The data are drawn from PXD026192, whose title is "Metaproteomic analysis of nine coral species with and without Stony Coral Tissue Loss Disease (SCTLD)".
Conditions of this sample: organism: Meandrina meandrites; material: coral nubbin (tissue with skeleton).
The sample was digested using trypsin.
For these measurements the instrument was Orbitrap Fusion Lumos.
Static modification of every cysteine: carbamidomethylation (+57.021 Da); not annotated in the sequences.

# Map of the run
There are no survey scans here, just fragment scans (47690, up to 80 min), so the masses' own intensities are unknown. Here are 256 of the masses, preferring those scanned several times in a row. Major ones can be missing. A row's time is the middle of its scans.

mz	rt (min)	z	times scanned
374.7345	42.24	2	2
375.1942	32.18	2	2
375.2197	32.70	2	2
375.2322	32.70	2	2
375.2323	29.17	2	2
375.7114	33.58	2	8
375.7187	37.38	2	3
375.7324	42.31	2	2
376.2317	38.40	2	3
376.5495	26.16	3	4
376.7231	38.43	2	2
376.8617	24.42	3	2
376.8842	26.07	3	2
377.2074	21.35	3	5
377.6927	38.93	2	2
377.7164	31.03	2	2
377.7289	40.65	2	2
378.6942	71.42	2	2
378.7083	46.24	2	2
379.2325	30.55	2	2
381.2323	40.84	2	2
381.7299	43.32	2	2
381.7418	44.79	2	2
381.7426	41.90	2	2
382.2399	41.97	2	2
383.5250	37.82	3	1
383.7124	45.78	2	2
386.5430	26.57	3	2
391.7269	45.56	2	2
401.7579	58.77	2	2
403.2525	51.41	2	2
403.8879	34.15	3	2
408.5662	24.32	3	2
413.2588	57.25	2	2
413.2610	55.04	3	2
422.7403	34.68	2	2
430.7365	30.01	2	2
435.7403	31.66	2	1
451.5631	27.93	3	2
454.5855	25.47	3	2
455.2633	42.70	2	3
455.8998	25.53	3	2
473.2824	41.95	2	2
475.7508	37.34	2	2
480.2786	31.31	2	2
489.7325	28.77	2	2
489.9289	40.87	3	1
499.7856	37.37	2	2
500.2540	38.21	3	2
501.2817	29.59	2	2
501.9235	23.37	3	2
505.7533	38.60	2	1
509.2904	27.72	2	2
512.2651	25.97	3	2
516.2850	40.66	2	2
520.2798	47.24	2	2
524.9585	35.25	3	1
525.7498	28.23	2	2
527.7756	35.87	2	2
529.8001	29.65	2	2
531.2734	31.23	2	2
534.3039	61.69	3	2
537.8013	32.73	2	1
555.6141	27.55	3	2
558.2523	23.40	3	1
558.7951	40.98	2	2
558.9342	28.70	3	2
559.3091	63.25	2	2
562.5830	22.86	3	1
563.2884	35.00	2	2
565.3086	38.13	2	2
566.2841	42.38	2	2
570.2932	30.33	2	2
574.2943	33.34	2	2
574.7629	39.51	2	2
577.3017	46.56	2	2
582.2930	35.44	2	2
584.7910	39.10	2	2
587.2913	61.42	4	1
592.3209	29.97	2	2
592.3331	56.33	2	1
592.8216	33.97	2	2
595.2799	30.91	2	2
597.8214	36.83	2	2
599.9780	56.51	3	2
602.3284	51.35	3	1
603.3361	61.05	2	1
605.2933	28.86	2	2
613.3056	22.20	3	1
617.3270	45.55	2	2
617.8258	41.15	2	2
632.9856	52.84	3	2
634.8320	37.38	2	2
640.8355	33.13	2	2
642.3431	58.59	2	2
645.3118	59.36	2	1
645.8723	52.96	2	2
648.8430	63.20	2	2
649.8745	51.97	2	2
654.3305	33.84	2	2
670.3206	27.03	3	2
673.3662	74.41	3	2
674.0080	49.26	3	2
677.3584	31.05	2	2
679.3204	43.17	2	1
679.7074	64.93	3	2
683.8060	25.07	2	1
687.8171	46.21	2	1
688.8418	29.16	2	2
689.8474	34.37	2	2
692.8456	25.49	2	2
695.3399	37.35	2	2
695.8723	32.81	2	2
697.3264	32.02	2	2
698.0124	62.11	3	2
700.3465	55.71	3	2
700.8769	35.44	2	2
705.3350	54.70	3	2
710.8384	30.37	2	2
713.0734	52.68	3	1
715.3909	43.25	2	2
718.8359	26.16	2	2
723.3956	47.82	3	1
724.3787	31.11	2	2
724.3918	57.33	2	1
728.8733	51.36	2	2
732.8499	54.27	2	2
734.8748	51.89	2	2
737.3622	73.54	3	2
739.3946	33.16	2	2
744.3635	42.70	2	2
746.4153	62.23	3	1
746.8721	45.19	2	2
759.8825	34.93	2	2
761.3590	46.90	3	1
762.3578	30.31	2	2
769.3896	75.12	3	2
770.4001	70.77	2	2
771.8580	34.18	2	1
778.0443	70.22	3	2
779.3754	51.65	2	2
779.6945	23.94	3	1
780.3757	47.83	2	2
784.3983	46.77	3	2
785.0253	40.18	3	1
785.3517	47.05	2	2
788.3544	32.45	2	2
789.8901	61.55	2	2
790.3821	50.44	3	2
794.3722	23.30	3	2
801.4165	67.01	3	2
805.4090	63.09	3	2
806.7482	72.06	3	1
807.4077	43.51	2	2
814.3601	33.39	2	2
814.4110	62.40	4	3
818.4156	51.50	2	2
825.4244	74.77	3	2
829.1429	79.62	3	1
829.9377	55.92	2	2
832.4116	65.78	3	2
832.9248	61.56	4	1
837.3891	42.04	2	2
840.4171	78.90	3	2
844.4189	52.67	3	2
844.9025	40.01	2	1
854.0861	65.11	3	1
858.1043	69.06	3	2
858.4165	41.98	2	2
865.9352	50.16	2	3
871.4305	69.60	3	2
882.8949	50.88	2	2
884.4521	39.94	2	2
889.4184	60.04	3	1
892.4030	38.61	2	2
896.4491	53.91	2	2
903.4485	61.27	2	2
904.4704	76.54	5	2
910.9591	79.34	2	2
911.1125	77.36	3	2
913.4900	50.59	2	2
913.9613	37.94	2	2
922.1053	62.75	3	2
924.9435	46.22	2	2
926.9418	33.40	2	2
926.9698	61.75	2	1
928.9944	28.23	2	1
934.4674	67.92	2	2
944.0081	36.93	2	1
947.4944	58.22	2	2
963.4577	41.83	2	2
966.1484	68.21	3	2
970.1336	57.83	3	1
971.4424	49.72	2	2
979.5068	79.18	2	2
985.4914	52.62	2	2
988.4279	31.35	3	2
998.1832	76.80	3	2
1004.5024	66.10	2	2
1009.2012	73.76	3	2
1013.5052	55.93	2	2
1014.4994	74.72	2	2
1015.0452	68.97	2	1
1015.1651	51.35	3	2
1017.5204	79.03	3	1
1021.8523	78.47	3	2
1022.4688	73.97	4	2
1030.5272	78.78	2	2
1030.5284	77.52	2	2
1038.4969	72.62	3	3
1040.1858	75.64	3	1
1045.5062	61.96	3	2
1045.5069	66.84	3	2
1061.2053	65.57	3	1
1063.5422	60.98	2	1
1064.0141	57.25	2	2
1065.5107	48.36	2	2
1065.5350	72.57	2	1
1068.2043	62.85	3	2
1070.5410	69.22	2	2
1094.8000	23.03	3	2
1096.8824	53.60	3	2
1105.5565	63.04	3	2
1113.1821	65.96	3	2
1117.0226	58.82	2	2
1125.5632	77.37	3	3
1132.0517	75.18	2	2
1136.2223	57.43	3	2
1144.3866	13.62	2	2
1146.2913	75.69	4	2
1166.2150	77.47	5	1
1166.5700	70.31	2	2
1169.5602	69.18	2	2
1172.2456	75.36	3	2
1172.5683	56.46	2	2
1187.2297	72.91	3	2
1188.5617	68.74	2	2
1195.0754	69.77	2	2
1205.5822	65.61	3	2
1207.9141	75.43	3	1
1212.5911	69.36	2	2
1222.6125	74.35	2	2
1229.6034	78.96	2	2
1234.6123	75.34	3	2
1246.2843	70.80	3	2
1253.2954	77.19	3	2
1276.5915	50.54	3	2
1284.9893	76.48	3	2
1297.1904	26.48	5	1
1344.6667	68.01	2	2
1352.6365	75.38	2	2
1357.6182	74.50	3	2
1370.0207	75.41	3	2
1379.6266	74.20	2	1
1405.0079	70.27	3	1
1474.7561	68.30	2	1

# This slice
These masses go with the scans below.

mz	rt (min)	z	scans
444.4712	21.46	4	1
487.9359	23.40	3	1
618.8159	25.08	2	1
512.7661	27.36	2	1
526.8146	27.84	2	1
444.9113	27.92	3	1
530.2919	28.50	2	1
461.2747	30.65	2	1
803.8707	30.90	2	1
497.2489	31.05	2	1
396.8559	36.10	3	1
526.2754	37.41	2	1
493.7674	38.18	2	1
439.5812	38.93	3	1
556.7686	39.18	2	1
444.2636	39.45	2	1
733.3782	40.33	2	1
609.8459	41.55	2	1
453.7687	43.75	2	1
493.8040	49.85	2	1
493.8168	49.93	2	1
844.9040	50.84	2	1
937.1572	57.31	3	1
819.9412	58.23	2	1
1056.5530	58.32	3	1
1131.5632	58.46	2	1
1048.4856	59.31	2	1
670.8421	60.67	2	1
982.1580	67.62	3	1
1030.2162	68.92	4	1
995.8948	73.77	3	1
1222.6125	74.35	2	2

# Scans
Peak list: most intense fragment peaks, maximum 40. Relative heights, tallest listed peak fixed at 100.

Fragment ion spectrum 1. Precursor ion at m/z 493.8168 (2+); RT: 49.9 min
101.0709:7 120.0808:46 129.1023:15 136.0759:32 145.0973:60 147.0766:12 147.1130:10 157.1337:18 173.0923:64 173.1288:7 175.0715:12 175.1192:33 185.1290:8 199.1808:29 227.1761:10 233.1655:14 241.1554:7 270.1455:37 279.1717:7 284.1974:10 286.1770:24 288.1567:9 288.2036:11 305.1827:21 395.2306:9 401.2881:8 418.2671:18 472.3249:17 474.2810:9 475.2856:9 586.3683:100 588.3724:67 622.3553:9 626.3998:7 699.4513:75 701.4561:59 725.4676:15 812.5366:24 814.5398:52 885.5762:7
Possible sequences:
1. TALLGLLGTK (very high, 99%)
Fragment matches: {"y1": 147.11, "y3": 305.18, "y4": 418.27, "y6": 588.37, "y7": 701.46, "y8": 814.54, "y9": 885.58, "b2": 173.09, "b3": 286.18, "y1-18": 129.10, "y3-17": 288.16, "a2": 145.10, "int LLG": 284.20}

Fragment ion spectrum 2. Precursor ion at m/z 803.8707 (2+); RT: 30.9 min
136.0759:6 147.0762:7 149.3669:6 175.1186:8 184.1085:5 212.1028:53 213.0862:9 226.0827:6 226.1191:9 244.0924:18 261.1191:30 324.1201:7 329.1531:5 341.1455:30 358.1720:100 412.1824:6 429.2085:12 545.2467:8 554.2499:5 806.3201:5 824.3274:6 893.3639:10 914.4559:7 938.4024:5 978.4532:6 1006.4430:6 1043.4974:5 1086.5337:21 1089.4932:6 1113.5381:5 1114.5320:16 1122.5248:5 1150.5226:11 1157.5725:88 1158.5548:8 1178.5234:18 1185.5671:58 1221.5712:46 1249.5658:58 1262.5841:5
Possible sequences:
1. RGDLM[Oxidation]GCSITAAPNQ (very high, 99%)
Fragment matches: {"y1": 147.08, "y2": 261.12, "y3": 358.17, "y4": 429.21, "b3": 329.15, "b7": 806.32, "b8": 893.36, "b9": 1006.44, "b10^2+": 554.25, "b11": 1178.52, "b12": 1249.57, "y2-17": 244.09, "y3-17": 341.15, "y4-17": 412.18, "b10-64": 1043.50, "b10-18^2+": 545.25, "b11-64": 1114.53, "b12-64": 1185.57, "a9": 978.45, "a12": 1221.57, "int PN-28": 184.11, "int PN": 212.10}

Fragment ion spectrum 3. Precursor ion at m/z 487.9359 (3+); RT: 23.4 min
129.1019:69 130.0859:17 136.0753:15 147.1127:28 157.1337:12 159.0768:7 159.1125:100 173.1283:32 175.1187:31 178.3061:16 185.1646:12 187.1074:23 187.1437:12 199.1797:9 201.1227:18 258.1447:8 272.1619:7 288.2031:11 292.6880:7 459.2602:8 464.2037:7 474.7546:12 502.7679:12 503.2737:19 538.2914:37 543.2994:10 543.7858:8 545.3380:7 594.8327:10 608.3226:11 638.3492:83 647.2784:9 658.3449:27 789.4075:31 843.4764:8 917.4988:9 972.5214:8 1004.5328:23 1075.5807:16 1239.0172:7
Possible sequences:
1. SVSLASKDEEKLR (very high, 99%)
Fragment matches: {"y1": 175.12, "y2": 288.20, "y4": 545.34, "y6": 789.41, "y7": 917.50, "y7^2+": 459.26, "y8": 1004.53, "y8^2+": 502.77, "y9": 1075.58, "y9^2+": 538.29, "y10^2+": 594.83, "y11^2+": 638.35, "b2": 187.11, "a2": 159.11, "int AS": 159.08, "int SL-28": 173.13, "int SL": 201.12, "int EK": 258.14, "int SLA": 272.16}

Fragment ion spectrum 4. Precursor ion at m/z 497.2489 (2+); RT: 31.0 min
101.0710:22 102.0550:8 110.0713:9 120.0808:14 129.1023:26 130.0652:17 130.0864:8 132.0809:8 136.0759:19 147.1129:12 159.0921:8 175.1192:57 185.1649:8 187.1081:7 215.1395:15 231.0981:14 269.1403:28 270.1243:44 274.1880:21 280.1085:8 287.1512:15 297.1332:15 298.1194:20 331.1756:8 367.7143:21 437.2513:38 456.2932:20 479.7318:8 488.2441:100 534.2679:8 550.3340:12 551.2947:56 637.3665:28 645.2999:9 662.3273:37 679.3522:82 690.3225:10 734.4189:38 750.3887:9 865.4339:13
Possible sequences:
1. QWQNYVR (very high, 99%)
Fragment matches: {"y1": 175.12, "y2": 274.19, "y3": 437.25, "y4": 551.29, "y5": 679.35, "y6": 865.43, "y4-17": 534.27, "y5-17": 662.33, "b2-18": 297.13, "b2-17": 298.12, "a1": 101.07, "a2": 287.15, "precursor-18^2+": 488.24, "Y immonium": 136.08, "W immonium": 159.09}

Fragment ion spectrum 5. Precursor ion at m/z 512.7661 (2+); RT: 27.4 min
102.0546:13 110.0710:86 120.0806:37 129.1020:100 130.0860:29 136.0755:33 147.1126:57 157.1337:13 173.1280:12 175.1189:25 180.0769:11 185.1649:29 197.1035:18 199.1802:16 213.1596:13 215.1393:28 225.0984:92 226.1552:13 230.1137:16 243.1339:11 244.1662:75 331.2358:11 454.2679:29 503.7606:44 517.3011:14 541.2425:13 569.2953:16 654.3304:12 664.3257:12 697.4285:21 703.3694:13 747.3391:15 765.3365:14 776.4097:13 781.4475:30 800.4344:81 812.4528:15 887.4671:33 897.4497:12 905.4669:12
Possible sequences:
1. HSPWGEALK (very high, 99%)
Fragment matches: {"y1": 147.11, "y3": 331.24, "y5": 517.30, "y7": 800.43, "y8": 887.47, "b2": 225.10, "b7": 765.34, "y1-18": 129.10, "y1-17": 130.09, "a2": 197.10, "precursor-18^2+": 503.76, "int PWGEA": 541.24, "int PWGEAL": 654.33, "E immonium": 102.05, "H immonium": 110.07}

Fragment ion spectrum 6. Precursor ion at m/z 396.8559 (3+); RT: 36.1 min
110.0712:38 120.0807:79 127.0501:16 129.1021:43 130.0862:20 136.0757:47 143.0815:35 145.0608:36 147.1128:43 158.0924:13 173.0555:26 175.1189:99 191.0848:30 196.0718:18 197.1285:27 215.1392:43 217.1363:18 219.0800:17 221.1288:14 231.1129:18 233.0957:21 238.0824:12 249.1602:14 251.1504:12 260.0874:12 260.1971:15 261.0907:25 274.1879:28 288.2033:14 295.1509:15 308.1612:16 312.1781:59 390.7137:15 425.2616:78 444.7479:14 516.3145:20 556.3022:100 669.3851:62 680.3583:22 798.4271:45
Possible sequences:
1. DGSMEIMLHR (very high, 99%)
Fragment matches: {"y1": 175.12, "y2": 312.18, "y3": 425.26, "y4": 556.30, "y5": 669.39, "y6": 798.43, "b2": 173.06, "b3": 260.09, "y1-17": 158.09, "y2-17": 295.15, "y6-18^2+": 390.71, "a2": 145.06, "int SM-28": 191.08, "int SM": 219.08, "int ME-28": 233.10, "int LH": 251.15, "int ME": 261.09, "H immonium": 110.07}

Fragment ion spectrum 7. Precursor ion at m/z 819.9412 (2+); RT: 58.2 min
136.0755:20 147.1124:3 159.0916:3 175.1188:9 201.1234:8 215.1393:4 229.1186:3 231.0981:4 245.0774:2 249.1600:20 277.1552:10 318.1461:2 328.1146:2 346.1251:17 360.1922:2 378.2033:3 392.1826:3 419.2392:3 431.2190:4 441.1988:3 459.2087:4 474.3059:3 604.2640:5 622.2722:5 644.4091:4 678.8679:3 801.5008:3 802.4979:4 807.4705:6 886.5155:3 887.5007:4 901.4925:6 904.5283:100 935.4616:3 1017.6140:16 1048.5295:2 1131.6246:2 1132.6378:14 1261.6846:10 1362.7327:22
Possible sequences:
1. YLTEDIPYGLSVIR (very high, 99%)
Fragment matches: {"y1": 175.12, "y4": 474.31, "y6": 644.41, "y7": 807.47, "y8": 904.53, "y9": 1017.61, "y10": 1132.64, "y11": 1261.68, "y12": 1362.73, "b2": 277.16, "b3": 378.20, "b5": 622.27, "y8-18": 886.52, "y8-17": 887.50, "b3-18": 360.19, "b5-18": 604.26, "a2": 249.16, "int LS": 201.12, "int LT": 215.14, "int DI": 229.12, "int TE": 231.10, "int ED": 245.08, "int PYG": 318.15, "int TED-18": 328.11, "int TED": 346.13, "int LTED": 459.21, "Y immonium": 136.08}

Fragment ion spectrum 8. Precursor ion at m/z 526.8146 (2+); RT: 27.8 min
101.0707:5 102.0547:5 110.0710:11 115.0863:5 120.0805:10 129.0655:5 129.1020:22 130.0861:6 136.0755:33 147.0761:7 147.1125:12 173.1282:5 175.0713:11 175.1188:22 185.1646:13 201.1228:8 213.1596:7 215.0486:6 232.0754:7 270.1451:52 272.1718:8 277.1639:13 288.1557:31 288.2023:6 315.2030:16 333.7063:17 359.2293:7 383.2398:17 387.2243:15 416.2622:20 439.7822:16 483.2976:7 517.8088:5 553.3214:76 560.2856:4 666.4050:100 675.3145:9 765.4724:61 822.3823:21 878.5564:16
Possible sequences:
1. TSVVQHLIR (low, 55%)
Fragment matches: {"y1": 175.12, "y2": 288.20, "y5": 666.41, "y5^2+": 333.71, "y6": 765.47, "y6^2+": 383.24, "b3": 288.16, "b4": 387.22, "b3-18": 270.15, "a4": 359.23, "precursor-18^2+": 517.81, "Q immonium": 101.07, "H immonium": 110.07}

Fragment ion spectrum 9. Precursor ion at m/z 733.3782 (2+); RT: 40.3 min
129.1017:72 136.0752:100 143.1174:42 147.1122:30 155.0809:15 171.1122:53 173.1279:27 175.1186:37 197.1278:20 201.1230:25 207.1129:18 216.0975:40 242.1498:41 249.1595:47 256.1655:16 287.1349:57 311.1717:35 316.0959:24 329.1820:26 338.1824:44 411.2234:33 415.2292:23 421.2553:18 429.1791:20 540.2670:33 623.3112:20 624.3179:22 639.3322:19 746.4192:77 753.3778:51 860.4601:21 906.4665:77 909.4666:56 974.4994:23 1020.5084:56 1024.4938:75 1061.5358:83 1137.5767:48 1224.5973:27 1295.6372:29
Possible sequences: unassigned

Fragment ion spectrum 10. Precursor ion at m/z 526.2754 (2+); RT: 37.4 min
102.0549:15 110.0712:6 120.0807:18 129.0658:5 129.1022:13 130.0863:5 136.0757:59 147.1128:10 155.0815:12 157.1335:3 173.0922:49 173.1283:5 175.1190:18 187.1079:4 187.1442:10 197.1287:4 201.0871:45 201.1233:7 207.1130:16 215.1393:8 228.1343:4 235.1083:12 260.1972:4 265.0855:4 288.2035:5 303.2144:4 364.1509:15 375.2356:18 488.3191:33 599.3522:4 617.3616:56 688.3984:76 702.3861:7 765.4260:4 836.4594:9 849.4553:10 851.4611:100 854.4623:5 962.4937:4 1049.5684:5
Possible sequences:
1. AEYAELSLR (very high, 99%)
Fragment matches: {"y1": 175.12, "y2": 288.20, "y3": 375.24, "y4": 488.32, "y5": 617.36, "y6": 688.40, "y7": 851.46, "b2": 201.09, "b3": 364.15, "y5-18": 599.35, "y8-18": 962.49, "a2": 173.09, "int LS-28": 173.13, "int LS": 201.12, "int YA-28": 207.11, "int YA": 235.11, "E immonium": 102.05, "Y immonium": 136.08}

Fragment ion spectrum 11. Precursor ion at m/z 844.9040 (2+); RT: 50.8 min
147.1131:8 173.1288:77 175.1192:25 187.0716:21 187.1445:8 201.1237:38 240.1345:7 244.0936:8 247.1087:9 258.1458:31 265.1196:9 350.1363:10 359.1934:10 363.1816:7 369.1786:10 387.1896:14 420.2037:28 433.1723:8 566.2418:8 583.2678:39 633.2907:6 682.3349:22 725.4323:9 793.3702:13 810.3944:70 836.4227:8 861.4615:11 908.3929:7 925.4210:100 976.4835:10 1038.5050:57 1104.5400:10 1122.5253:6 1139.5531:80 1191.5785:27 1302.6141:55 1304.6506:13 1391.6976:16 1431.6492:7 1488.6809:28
Possible sequences: no peptide assigned

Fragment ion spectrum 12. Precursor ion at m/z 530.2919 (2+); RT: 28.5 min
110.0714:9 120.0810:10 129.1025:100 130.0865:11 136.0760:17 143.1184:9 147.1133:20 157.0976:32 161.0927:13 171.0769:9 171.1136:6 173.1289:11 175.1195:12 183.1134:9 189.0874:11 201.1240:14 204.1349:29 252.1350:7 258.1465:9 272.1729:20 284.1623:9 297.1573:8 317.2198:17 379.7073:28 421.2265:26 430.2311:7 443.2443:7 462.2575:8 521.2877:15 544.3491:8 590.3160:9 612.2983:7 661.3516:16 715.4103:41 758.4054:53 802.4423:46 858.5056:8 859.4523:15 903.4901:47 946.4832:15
Possible sequences:
1. GVTSGNNLLGK (very high, 99%)
Fragment matches: {"y1": 147.11, "y2": 204.13, "y3": 317.22, "y5": 544.35, "y7": 715.41, "y8": 802.44, "y9": 903.49, "b2": 157.10, "b3": 258.15, "y1-17": 130.09, "y9-18^2+": 443.24, "a2": 129.10, "precursor-18^2+": 521.29, "int LG-28": 143.12, "int TS-28": 161.09, "int TS-18": 171.08, "int LG": 171.11, "int VT-28": 173.13, "int VT-18": 183.11, "int TS": 189.09, "int VT": 201.12}

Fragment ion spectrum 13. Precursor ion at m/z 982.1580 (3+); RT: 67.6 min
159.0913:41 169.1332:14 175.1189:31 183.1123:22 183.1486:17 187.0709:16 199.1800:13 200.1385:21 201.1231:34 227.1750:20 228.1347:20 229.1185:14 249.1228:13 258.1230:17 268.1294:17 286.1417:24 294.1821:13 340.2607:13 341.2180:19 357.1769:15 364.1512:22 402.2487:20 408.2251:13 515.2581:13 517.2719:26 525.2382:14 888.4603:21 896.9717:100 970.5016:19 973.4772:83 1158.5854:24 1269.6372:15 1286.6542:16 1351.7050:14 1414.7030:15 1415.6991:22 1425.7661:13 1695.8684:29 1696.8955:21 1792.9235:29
Possible sequences:
1. EGVAWVTFDFPPVNVQGKPMLDDLNR (high, 90%)
Fragment matches: {"y1": 175.12, "y3": 402.25, "y4": 517.27, "y8": 973.48, "y10": 1158.59, "y11": 1286.65, "y15": 1695.87, "y16": 1792.92, "y16^2+": 896.97, "y17^2+": 970.50, "b2": 187.07, "b3": 286.14, "b4": 357.18, "y11-17": 1269.64, "y16-17^2+": 888.46, "b3-18": 268.13, "b5-18": 525.24, "int VT-18": 183.11, "int VQ-28": 200.14, "int VT": 201.12, "int VQ": 228.13, "int LD": 229.12, "int TF": 249.12, "int AW": 258.12, "int PPV": 294.18, "int TFD": 364.15, "int PPVN": 408.23, "W immonium": 159.09}

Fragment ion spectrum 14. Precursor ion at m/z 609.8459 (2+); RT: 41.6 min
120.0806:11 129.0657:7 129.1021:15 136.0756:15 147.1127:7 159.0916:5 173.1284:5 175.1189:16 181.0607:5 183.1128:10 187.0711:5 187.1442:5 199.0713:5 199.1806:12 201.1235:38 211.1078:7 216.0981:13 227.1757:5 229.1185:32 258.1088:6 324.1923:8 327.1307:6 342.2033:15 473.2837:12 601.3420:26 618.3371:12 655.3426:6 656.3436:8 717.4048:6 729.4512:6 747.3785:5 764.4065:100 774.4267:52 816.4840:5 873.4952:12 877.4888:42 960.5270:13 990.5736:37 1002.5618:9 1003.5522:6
Possible sequences:
1. EVLIYQANLR (very high, 99%)
Fragment matches: {"y1": 175.12, "y4": 473.28, "y5": 601.34, "y6": 764.41, "y7": 877.49, "y8": 990.57, "b2": 229.12, "b3": 342.20, "y6-17": 747.38, "b2-18": 211.11, "b3-18": 324.19, "a2": 201.12, "int LI-28": 199.18, "int LI": 227.18, "Y immonium": 136.08}

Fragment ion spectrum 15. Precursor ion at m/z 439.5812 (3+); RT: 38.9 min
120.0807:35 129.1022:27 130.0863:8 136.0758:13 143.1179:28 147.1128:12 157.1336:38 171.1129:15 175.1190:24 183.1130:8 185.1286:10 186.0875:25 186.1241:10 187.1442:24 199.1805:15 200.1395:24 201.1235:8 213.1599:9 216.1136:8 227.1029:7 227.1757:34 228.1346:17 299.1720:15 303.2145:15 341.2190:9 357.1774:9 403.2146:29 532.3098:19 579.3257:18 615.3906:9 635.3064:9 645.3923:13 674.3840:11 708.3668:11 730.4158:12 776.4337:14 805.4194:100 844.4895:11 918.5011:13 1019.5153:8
Possible sequences:
1. AILDQMIAEGKK (very high, 99%)
Fragment matches: {"y1": 147.11, "y5": 532.31, "y6": 645.39, "y7": 776.43, "y9": 1019.52, "b2": 185.13, "y1-18": 129.10, "y1-17": 130.09, "a2": 157.13}

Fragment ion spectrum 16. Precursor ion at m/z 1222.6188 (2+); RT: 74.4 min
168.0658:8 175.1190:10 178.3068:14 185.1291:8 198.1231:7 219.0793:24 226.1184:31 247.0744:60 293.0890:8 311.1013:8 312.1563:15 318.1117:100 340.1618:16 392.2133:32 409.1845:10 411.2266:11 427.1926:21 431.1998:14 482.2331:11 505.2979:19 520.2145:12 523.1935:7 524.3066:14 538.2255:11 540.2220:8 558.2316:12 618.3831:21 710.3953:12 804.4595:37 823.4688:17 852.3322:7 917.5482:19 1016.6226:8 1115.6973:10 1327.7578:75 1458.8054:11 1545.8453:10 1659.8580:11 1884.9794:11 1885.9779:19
Possible sequences:
1. DISVEP[Oxidation]QNSMPDVVIWLISGTK (high, 85%)
2. DISVEPQNSM[Oxidation]PDVVIWLISGTK (very low, 10%)
The peaks do not settle the modification site.
Fragment matches under the best match: {"y4": 392.21, "y5": 505.30, "y6": 618.38, "y7": 804.46, "y8": 917.55, "y9": 1016.62, "y10": 1115.70, "y12": 1327.76, "y13": 1458.81, "y14": 1545.85, "y15": 1659.86, "int PDV": 312.16, "int PDVV": 411.23, "int PDVVI": 524.31}

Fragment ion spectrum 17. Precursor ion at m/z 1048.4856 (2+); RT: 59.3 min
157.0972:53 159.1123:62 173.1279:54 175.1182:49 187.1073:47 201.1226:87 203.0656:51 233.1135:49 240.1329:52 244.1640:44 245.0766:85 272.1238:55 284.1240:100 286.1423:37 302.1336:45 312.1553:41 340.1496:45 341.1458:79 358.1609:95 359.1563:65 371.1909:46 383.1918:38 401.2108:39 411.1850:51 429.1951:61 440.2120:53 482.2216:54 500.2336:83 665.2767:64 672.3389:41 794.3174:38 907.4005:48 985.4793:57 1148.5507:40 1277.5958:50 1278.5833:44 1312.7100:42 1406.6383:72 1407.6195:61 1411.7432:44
Possible sequences:
1. EDLAALEKDYEEVGVDSVD (very high, 99%)
Fragment matches: {"y2": 233.11, "b2": 245.08, "b3": 358.16, "b4": 429.20, "b5": 500.23, "b9": 985.48, "b10": 1148.55, "b11": 1277.60, "b12": 1406.64, "y3-18": 302.13, "b3-18": 340.15, "b4-18": 411.19, "b5-18": 482.22, "int GVD": 272.12, "int EVG": 286.14, "int GVDS": 359.16, "int DLAA": 371.19}

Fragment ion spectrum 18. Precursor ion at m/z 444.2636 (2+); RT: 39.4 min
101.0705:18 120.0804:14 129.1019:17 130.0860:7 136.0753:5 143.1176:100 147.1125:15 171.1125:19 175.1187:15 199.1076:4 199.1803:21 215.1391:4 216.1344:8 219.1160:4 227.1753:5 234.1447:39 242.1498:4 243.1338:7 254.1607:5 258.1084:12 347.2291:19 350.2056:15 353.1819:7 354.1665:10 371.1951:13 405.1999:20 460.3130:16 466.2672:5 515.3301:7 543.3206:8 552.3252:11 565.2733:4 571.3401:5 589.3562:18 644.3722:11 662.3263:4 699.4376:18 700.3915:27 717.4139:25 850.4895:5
Possible sequences:
1. GLQELLSK (very high, 98%)
Fragment matches: {"y1": 147.11, "y2": 234.14, "y3": 347.23, "y4": 460.31, "y5": 589.36, "y6": 717.41, "b2": 171.11, "y1-18": 129.10, "y1-17": 130.09, "y2-18": 216.13, "y5-18": 571.34, "y6-17": 700.39, "y6-18^2+": 350.21, "a2": 143.12, "int LL-28": 199.18, "int EL-28": 215.14, "int LL": 227.18, "int LQ": 242.15, "int EL": 243.13, "int QE": 258.11, "int LQE-18": 353.18, "int LQE": 371.20, "Q immonium": 101.07}

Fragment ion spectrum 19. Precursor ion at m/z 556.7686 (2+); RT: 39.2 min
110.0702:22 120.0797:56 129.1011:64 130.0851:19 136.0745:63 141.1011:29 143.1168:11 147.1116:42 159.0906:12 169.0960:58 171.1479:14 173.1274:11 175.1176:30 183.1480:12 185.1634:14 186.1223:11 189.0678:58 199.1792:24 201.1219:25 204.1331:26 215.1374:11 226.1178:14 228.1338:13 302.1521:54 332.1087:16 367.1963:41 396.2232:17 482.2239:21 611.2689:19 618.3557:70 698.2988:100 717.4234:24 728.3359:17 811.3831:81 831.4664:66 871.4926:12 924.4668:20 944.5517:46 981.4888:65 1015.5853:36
Possible sequences:
1. MGLLSEDYGK (very high, 99%)
Fragment matches: {"y1": 147.11, "y2": 204.13, "y3": 367.20, "y4": 482.22, "y5": 611.27, "y6": 698.30, "y7": 811.38, "y8": 924.47, "y9": 981.49, "b2": 189.07, "b3": 302.15, "y1-18": 129.10, "y1-17": 130.09, "y2-18": 186.12, "b7-18": 728.34, "int LS-28": 173.13, "int LS": 201.12, "int SED": 332.11, "Y immonium": 136.07}

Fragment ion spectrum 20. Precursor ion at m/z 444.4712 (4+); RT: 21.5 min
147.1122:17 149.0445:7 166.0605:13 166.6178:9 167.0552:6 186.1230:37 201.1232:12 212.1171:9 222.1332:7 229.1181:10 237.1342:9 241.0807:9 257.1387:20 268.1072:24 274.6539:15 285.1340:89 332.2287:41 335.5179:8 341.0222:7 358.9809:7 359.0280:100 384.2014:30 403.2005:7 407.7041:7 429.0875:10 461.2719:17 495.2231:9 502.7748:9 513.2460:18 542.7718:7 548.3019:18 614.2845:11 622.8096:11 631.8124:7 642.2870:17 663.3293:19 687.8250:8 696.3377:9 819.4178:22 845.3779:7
Possible sequences:
1. FHVEEEGKGVDSEGKK (very high, 99%)
Fragment matches: {"y1": 147.11, "y3": 332.23, "y3^2+": 166.62, "y4": 461.27, "y5": 548.30, "y5^2+": 274.65, "y6": 663.33, "y8": 819.42, "y10^2+": 502.77, "y10^3+": 335.52, "y12^2+": 631.81, "y13^2+": 696.34, "y15^4+": 407.70, "b2": 285.13, "b3": 384.20, "b4": 513.25, "b5": 642.29, "b11^2+": 614.28, "y4-18^2+": 222.13, "y12-18^2+": 622.81, "y13-17^2+": 687.83, "a2": 257.14, "int GK": 186.12, "int VE-28": 201.12, "int VE": 229.12, "int HV": 237.13}

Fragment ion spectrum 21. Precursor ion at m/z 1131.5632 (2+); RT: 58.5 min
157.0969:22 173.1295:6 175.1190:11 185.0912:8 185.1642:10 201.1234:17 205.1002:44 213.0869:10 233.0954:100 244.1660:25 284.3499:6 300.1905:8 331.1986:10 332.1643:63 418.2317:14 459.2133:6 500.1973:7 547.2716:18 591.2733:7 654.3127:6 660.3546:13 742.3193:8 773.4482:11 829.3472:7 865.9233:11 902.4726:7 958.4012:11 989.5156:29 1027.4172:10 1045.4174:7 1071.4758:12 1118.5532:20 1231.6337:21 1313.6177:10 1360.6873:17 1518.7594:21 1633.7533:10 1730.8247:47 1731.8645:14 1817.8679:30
Possible sequences:
1. TMVISPDGTELDSEIIETSPK (very high, 99%)
Fragment matches: {"y2": 244.17, "y3": 331.20, "y10": 1118.55, "y11": 1231.63, "y12": 1360.69, "y14": 1518.76, "y16": 1730.82, "y16^2+": 865.92, "y17": 1817.87, "b2": 233.10, "b3": 332.16, "a2": 205.10, "int SP-28": 157.10, "int IS-28": 173.13, "int SP": 185.09, "int IS": 201.12, "int PD": 213.09, "int VIS": 300.19, "int PDGTE": 500.20}

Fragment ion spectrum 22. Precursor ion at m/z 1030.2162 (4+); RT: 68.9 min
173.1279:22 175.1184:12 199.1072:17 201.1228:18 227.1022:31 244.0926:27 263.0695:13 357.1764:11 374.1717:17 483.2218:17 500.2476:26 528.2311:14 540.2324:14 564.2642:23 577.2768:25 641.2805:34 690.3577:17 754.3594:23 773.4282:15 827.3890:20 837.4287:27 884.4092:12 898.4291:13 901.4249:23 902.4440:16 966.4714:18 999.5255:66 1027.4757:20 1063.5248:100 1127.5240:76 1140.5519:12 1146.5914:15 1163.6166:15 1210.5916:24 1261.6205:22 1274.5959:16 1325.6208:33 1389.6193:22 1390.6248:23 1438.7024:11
Possible sequences:
1. SLGQNPTEAELQDM[Oxidation]INEVDADGNGTIDFPEFLTMM[Dioxidation]AR (very low, 20%)
2. SLGQNPTEAELQDM[Oxidation]INEVDADGNGTIDFPEFLTM[Dioxidation]MAR (very low, 20%)
The peaks do not settle the modification site.
Fragment matches under the best match: {"y1": 175.12, "y4": 540.23, "y5": 641.28, "y6": 754.36, "y7": 901.42, "y9": 1127.52, "y9^2+": 564.26, "y10": 1274.60, "y11": 1389.62, "b2": 201.12, "b5": 500.25, "b8": 827.39, "b9": 898.43, "b10": 1027.48, "b11": 1140.55, "y7-17": 884.41, "b5-17": 483.22, "a2": 173.13, "int PT": 199.11, "int PE": 227.10, "int QD": 244.09, "int DM[Oxidation]": 263.07, "int LQD": 357.18, "int FPE": 374.17, "int PTEAE": 528.23, "y11 isotope": 1390.62}

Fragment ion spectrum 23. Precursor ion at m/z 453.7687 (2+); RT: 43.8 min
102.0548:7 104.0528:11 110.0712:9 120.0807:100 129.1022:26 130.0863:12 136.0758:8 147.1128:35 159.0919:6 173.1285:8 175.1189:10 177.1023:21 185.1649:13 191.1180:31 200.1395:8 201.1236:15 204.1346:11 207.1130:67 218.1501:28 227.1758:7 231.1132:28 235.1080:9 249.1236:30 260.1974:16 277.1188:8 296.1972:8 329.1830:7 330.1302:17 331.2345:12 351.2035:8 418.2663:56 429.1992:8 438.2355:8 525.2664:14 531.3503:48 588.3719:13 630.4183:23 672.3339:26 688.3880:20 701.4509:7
Possible sequences:
1. EFVISLAK (very high, 98%)
Fragment matches: {"y1": 147.11, "y2": 218.15, "y3": 331.23, "y4": 418.27, "y5": 531.35, "y6": 630.42, "b2": 277.12, "y1-18": 129.10, "y1-17": 130.09, "y2-18": 200.14, "y2-17": 201.12, "a1": 102.05, "a2": 249.12, "F immonium": 120.08}

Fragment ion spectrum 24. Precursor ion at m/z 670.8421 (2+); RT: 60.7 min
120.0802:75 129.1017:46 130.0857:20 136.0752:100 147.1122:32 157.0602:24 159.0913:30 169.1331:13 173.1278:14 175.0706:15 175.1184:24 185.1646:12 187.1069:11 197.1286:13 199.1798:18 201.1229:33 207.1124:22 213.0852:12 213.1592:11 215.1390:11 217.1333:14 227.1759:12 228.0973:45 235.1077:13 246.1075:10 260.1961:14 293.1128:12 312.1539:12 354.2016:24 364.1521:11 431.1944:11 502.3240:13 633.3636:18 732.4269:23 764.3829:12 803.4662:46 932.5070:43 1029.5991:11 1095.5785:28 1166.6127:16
Possible sequences:
1. SSAYEAVMELIK (very high, 99%)
Fragment matches: {"y1": 147.11, "y2": 260.20, "y4": 502.32, "y5": 633.36, "y6": 732.43, "y7": 803.47, "y8": 932.51, "y9": 1095.58, "y10": 1166.61, "b2": 175.07, "b3": 246.11, "y1-18": 129.10, "y1-17": 130.09, "b2-18": 157.06, "b3-18": 228.10, "int LI-28": 199.18, "int AY-28": 207.11, "int LI": 227.18, "int AY": 235.11, "int YE": 293.11, "int AYE": 364.15, "int EAVM": 431.19, "Y immonium": 136.08}

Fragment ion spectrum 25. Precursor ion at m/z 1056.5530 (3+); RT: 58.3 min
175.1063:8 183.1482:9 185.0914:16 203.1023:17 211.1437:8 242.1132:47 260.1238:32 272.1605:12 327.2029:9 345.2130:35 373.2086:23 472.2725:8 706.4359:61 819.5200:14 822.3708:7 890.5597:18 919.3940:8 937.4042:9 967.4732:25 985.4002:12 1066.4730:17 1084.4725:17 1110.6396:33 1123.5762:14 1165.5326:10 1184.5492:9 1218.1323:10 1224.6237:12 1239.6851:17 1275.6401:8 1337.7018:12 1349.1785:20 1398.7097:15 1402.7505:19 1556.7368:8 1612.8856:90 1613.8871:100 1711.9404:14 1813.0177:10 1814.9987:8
Possible sequences:
1. TTGIVLDSGDGVSH[Oxidation]TVPIYEGYALPHAILR (very low, 35%)
Fragment matches: {"y6": 706.44, "y7": 819.52, "y8": 890.56, "y10": 1110.64, "y11": 1239.69, "y12": 1402.75, "y14": 1612.89, "y15": 1711.94, "y16": 1813.02, "b2": 203.10, "b3": 260.12, "b4": 373.21, "b5": 472.27, "y6-17^2+": 345.21, "b2-18": 185.09, "b3-18": 242.11, "a2": 175.11, "int PI-28": 183.15, "int PI": 211.14, "int TGI": 272.16, "y14 isotope": 1613.89}

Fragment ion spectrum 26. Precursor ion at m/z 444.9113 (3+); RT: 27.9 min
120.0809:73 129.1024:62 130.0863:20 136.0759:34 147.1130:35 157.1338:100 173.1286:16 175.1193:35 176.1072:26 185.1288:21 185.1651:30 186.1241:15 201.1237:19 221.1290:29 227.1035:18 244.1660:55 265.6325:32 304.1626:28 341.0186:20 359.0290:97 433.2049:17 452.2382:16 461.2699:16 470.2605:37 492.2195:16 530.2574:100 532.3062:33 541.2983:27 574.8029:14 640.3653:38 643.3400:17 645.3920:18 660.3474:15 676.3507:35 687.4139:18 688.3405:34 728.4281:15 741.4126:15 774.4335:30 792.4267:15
Relative to scan 15, the neutral mass is about 15.99 Da heavier. Recurring here: that scan's b2, y1, y5 and y6. Moved by the same mass: scan 15's y7 to 792.43.
Possible sequences:
1. AILDQM[Oxidation]IAEGKK (very high, 99%)
Fragment matches: {"y1": 147.11, "y4": 461.27, "y5": 532.31, "y6": 645.39, "y7": 792.43, "y10^2+": 574.80, "b2": 185.13, "b5": 541.30, "b6": 688.34, "y1-18": 129.10, "y1-17": 130.09, "y7-64": 728.43, "y8-17^2+": 452.24, "a2": 157.13, "int ILDQ": 470.26}

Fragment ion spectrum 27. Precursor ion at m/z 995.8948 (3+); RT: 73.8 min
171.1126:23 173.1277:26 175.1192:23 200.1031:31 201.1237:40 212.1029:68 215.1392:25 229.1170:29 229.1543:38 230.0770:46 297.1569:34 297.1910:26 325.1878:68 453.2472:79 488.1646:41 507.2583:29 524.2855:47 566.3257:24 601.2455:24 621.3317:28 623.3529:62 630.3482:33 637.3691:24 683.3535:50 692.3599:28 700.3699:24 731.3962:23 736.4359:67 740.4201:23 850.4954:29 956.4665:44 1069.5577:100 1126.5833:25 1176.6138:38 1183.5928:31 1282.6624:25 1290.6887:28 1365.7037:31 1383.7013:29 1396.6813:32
Possible sequences:
1. NDEELNKLLGGVTIAQGGVLPNIQAVLLP (high, 90%)
Fragment matches: {"y2": 229.15, "b2": 230.08, "b4": 488.16, "b5": 601.25, "b8": 956.47, "b9": 1069.56, "b11": 1183.59, "b12": 1282.66, "b13": 1383.70, "b13^2+": 692.36, "y8-17": 850.50, "b13-18": 1365.70, "b13-18^2+": 683.35, "int LPN": 325.19, "int PNIQ": 453.25, "int PNIQA": 524.29, "int PNIQAV": 623.35}

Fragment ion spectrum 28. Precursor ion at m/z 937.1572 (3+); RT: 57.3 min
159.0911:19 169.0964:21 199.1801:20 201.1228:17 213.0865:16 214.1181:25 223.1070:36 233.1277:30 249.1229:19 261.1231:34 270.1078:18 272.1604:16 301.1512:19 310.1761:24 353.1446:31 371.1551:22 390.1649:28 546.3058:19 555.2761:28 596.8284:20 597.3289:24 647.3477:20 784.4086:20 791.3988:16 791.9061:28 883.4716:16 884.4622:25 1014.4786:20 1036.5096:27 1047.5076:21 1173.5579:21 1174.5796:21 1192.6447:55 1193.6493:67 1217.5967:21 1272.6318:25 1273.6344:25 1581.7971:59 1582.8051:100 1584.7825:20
Possible sequences:
1. VNPDGTLAVTFIPYEPGEHLIHVYK (low, 60%)
Fragment matches: {"y2": 310.18, "y4": 546.31, "y10": 1192.64, "y10^2+": 596.83, "y13": 1581.80, "y13^2+": 791.40, "b2": 214.12, "y10^2+ isotope": 597.33, "y13^2+ isotope": 791.91, "y10 isotope": 1193.65, "y13 isotope": 1582.81}

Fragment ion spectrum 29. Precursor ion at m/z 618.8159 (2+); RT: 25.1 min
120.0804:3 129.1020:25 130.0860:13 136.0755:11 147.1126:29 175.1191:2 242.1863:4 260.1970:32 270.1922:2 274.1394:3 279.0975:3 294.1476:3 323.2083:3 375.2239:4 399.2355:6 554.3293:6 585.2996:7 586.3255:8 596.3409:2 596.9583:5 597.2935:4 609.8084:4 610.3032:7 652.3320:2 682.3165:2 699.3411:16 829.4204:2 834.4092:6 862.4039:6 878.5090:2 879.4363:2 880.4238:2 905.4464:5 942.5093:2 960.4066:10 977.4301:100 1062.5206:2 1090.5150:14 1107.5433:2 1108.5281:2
Possible sequences:
1. RLEGENYDLK (very high, 99%)
Fragment matches: {"y1": 147.11, "y2": 260.20, "y3": 375.22, "y5": 652.33, "b2": 270.19, "b3": 399.24, "b5": 585.30, "b6": 699.34, "b7": 862.40, "b8": 977.43, "b9": 1090.52, "y1-18": 129.10, "y1-17": 130.09, "y2-18": 242.19, "b6-17": 682.32, "b8-17": 960.41, "a7": 834.41, "a9": 1062.52, "precursor-18^2+": 609.81, "precursor-17^2+": 610.30, "int YD": 279.10, "Y immonium": 136.08}

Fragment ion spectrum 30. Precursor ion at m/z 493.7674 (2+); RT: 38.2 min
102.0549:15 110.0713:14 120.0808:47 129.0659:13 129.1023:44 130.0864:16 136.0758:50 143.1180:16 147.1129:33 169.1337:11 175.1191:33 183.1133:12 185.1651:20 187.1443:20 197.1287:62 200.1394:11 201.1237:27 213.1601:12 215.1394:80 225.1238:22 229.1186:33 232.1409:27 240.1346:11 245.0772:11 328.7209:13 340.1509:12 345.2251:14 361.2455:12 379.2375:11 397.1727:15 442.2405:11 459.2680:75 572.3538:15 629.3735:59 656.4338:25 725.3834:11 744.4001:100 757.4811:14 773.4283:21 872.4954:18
Possible sequences:
1. EIDGINIGR (very high, 99%)
Fragment matches: {"y1": 175.12, "y2": 232.14, "y3": 345.23, "y4": 459.27, "y5": 572.35, "y6": 629.37, "y7": 744.40, "y4-17": 442.24, "b2-18": 225.12, "b3-18": 340.15, "b4-18": 397.17, "a1": 102.05, "a2": 215.14, "int ID-28": 201.12, "int ID": 229.12}

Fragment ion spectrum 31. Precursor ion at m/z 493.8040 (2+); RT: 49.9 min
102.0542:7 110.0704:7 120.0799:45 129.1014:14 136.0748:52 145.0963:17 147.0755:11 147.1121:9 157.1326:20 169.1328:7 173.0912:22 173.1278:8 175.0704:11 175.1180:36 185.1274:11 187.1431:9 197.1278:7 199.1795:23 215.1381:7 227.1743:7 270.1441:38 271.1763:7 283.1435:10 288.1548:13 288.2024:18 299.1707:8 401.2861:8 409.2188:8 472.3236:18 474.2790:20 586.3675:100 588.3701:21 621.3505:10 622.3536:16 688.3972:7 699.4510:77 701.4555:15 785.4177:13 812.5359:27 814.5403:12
Possible sequences:
1. SSLINALIR (low, 50%)
2. SSLINALLR (low, 50%)
Leucine and isoleucine cannot be told apart here.
Fragment matches under the best match: {"y1": 175.12, "y2": 288.20, "y3": 401.29, "y4": 472.32, "y5": 586.37, "y6": 699.45, "y7": 812.54, "b2": 175.07, "b3": 288.15, "y2-17": 271.18, "b3-18": 270.14, "a2": 147.08, "int AL-28": 157.13, "int AL": 185.13, "int LI-28": 199.18, "int LI": 227.17, "int INA": 299.17}

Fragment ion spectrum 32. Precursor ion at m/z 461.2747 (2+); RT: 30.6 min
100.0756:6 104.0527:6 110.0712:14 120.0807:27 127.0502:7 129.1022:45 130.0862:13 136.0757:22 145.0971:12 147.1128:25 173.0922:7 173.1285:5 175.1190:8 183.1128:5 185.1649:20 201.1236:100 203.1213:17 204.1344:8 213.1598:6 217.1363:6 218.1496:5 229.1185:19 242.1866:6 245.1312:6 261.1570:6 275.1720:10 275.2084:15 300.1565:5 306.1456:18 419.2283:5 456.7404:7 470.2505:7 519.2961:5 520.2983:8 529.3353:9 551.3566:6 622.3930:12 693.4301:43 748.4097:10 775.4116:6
Possible sequences:
1. DIAAYIKK (high, 85%)
Fragment matches: {"y1": 147.11, "y2": 275.21, "y4": 551.36, "y5": 622.39, "y6": 693.43, "b2": 229.12, "b3": 300.16, "y1-18": 129.10, "y1-17": 130.09, "a2": 201.12, "int IK": 242.19, "int AAY": 306.15, "int IAAY": 419.23, "Y immonium": 136.08}

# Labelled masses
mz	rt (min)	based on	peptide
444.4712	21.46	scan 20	FHVEEEGKGVDSEGKK
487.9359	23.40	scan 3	SVSLASKDEEKLR
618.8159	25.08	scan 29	RLEGENYDLK
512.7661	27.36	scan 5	HSPWGEALK
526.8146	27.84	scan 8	TSVVQHLIR (uncertain)
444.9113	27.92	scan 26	AILDQM[Oxidation]IAEGKK
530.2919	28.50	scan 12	GVTSGNNLLGK
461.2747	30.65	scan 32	DIAAYIKK
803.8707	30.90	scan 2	RGDLM[Oxidation]GCSITAAPNQ
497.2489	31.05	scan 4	QWQNYVR
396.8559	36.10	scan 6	DGSMEIMLHR
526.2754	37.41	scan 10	AEYAELSLR
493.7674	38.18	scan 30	EIDGINIGR
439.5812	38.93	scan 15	AILDQMIAEGKK
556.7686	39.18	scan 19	MGLLSEDYGK
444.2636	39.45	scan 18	GLQELLSK
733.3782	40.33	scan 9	unknown
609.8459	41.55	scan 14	EVLIYQANLR
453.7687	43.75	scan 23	EFVISLAK
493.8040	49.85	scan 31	SSLINALIR (I or L uncertain)
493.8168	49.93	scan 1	TALLGLLGTK
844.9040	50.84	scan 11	unknown
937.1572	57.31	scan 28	VNPDGTLAVTFIPYEPGEHLIHVYK (uncertain)
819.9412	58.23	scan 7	YLTEDIPYGLSVIR
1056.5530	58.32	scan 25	TTGIVLDSGDGVSH[Oxidation]TVPIYEGYALPHAILR (only a guess)
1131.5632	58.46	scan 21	TMVISPDGTELDSEIIETSPK
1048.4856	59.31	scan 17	EDLAALEKDYEEVGVDSVD
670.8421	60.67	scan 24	SSAYEAVMELIK
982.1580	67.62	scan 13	EGVAWVTFDFPPVNVQGKPMLDDLNR
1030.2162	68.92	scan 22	SLGQNPTEAELQDM[Oxidation]INEVDADGNGTIDFPEFLTMM[Dioxidation]AR (only a guess)
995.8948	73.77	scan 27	NDEELNKLLGGVTIAQGGVLPNIQAVLLP
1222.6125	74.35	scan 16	DISVEP[Oxidation]QNSMPDVVIWLISGTK (site uncertain)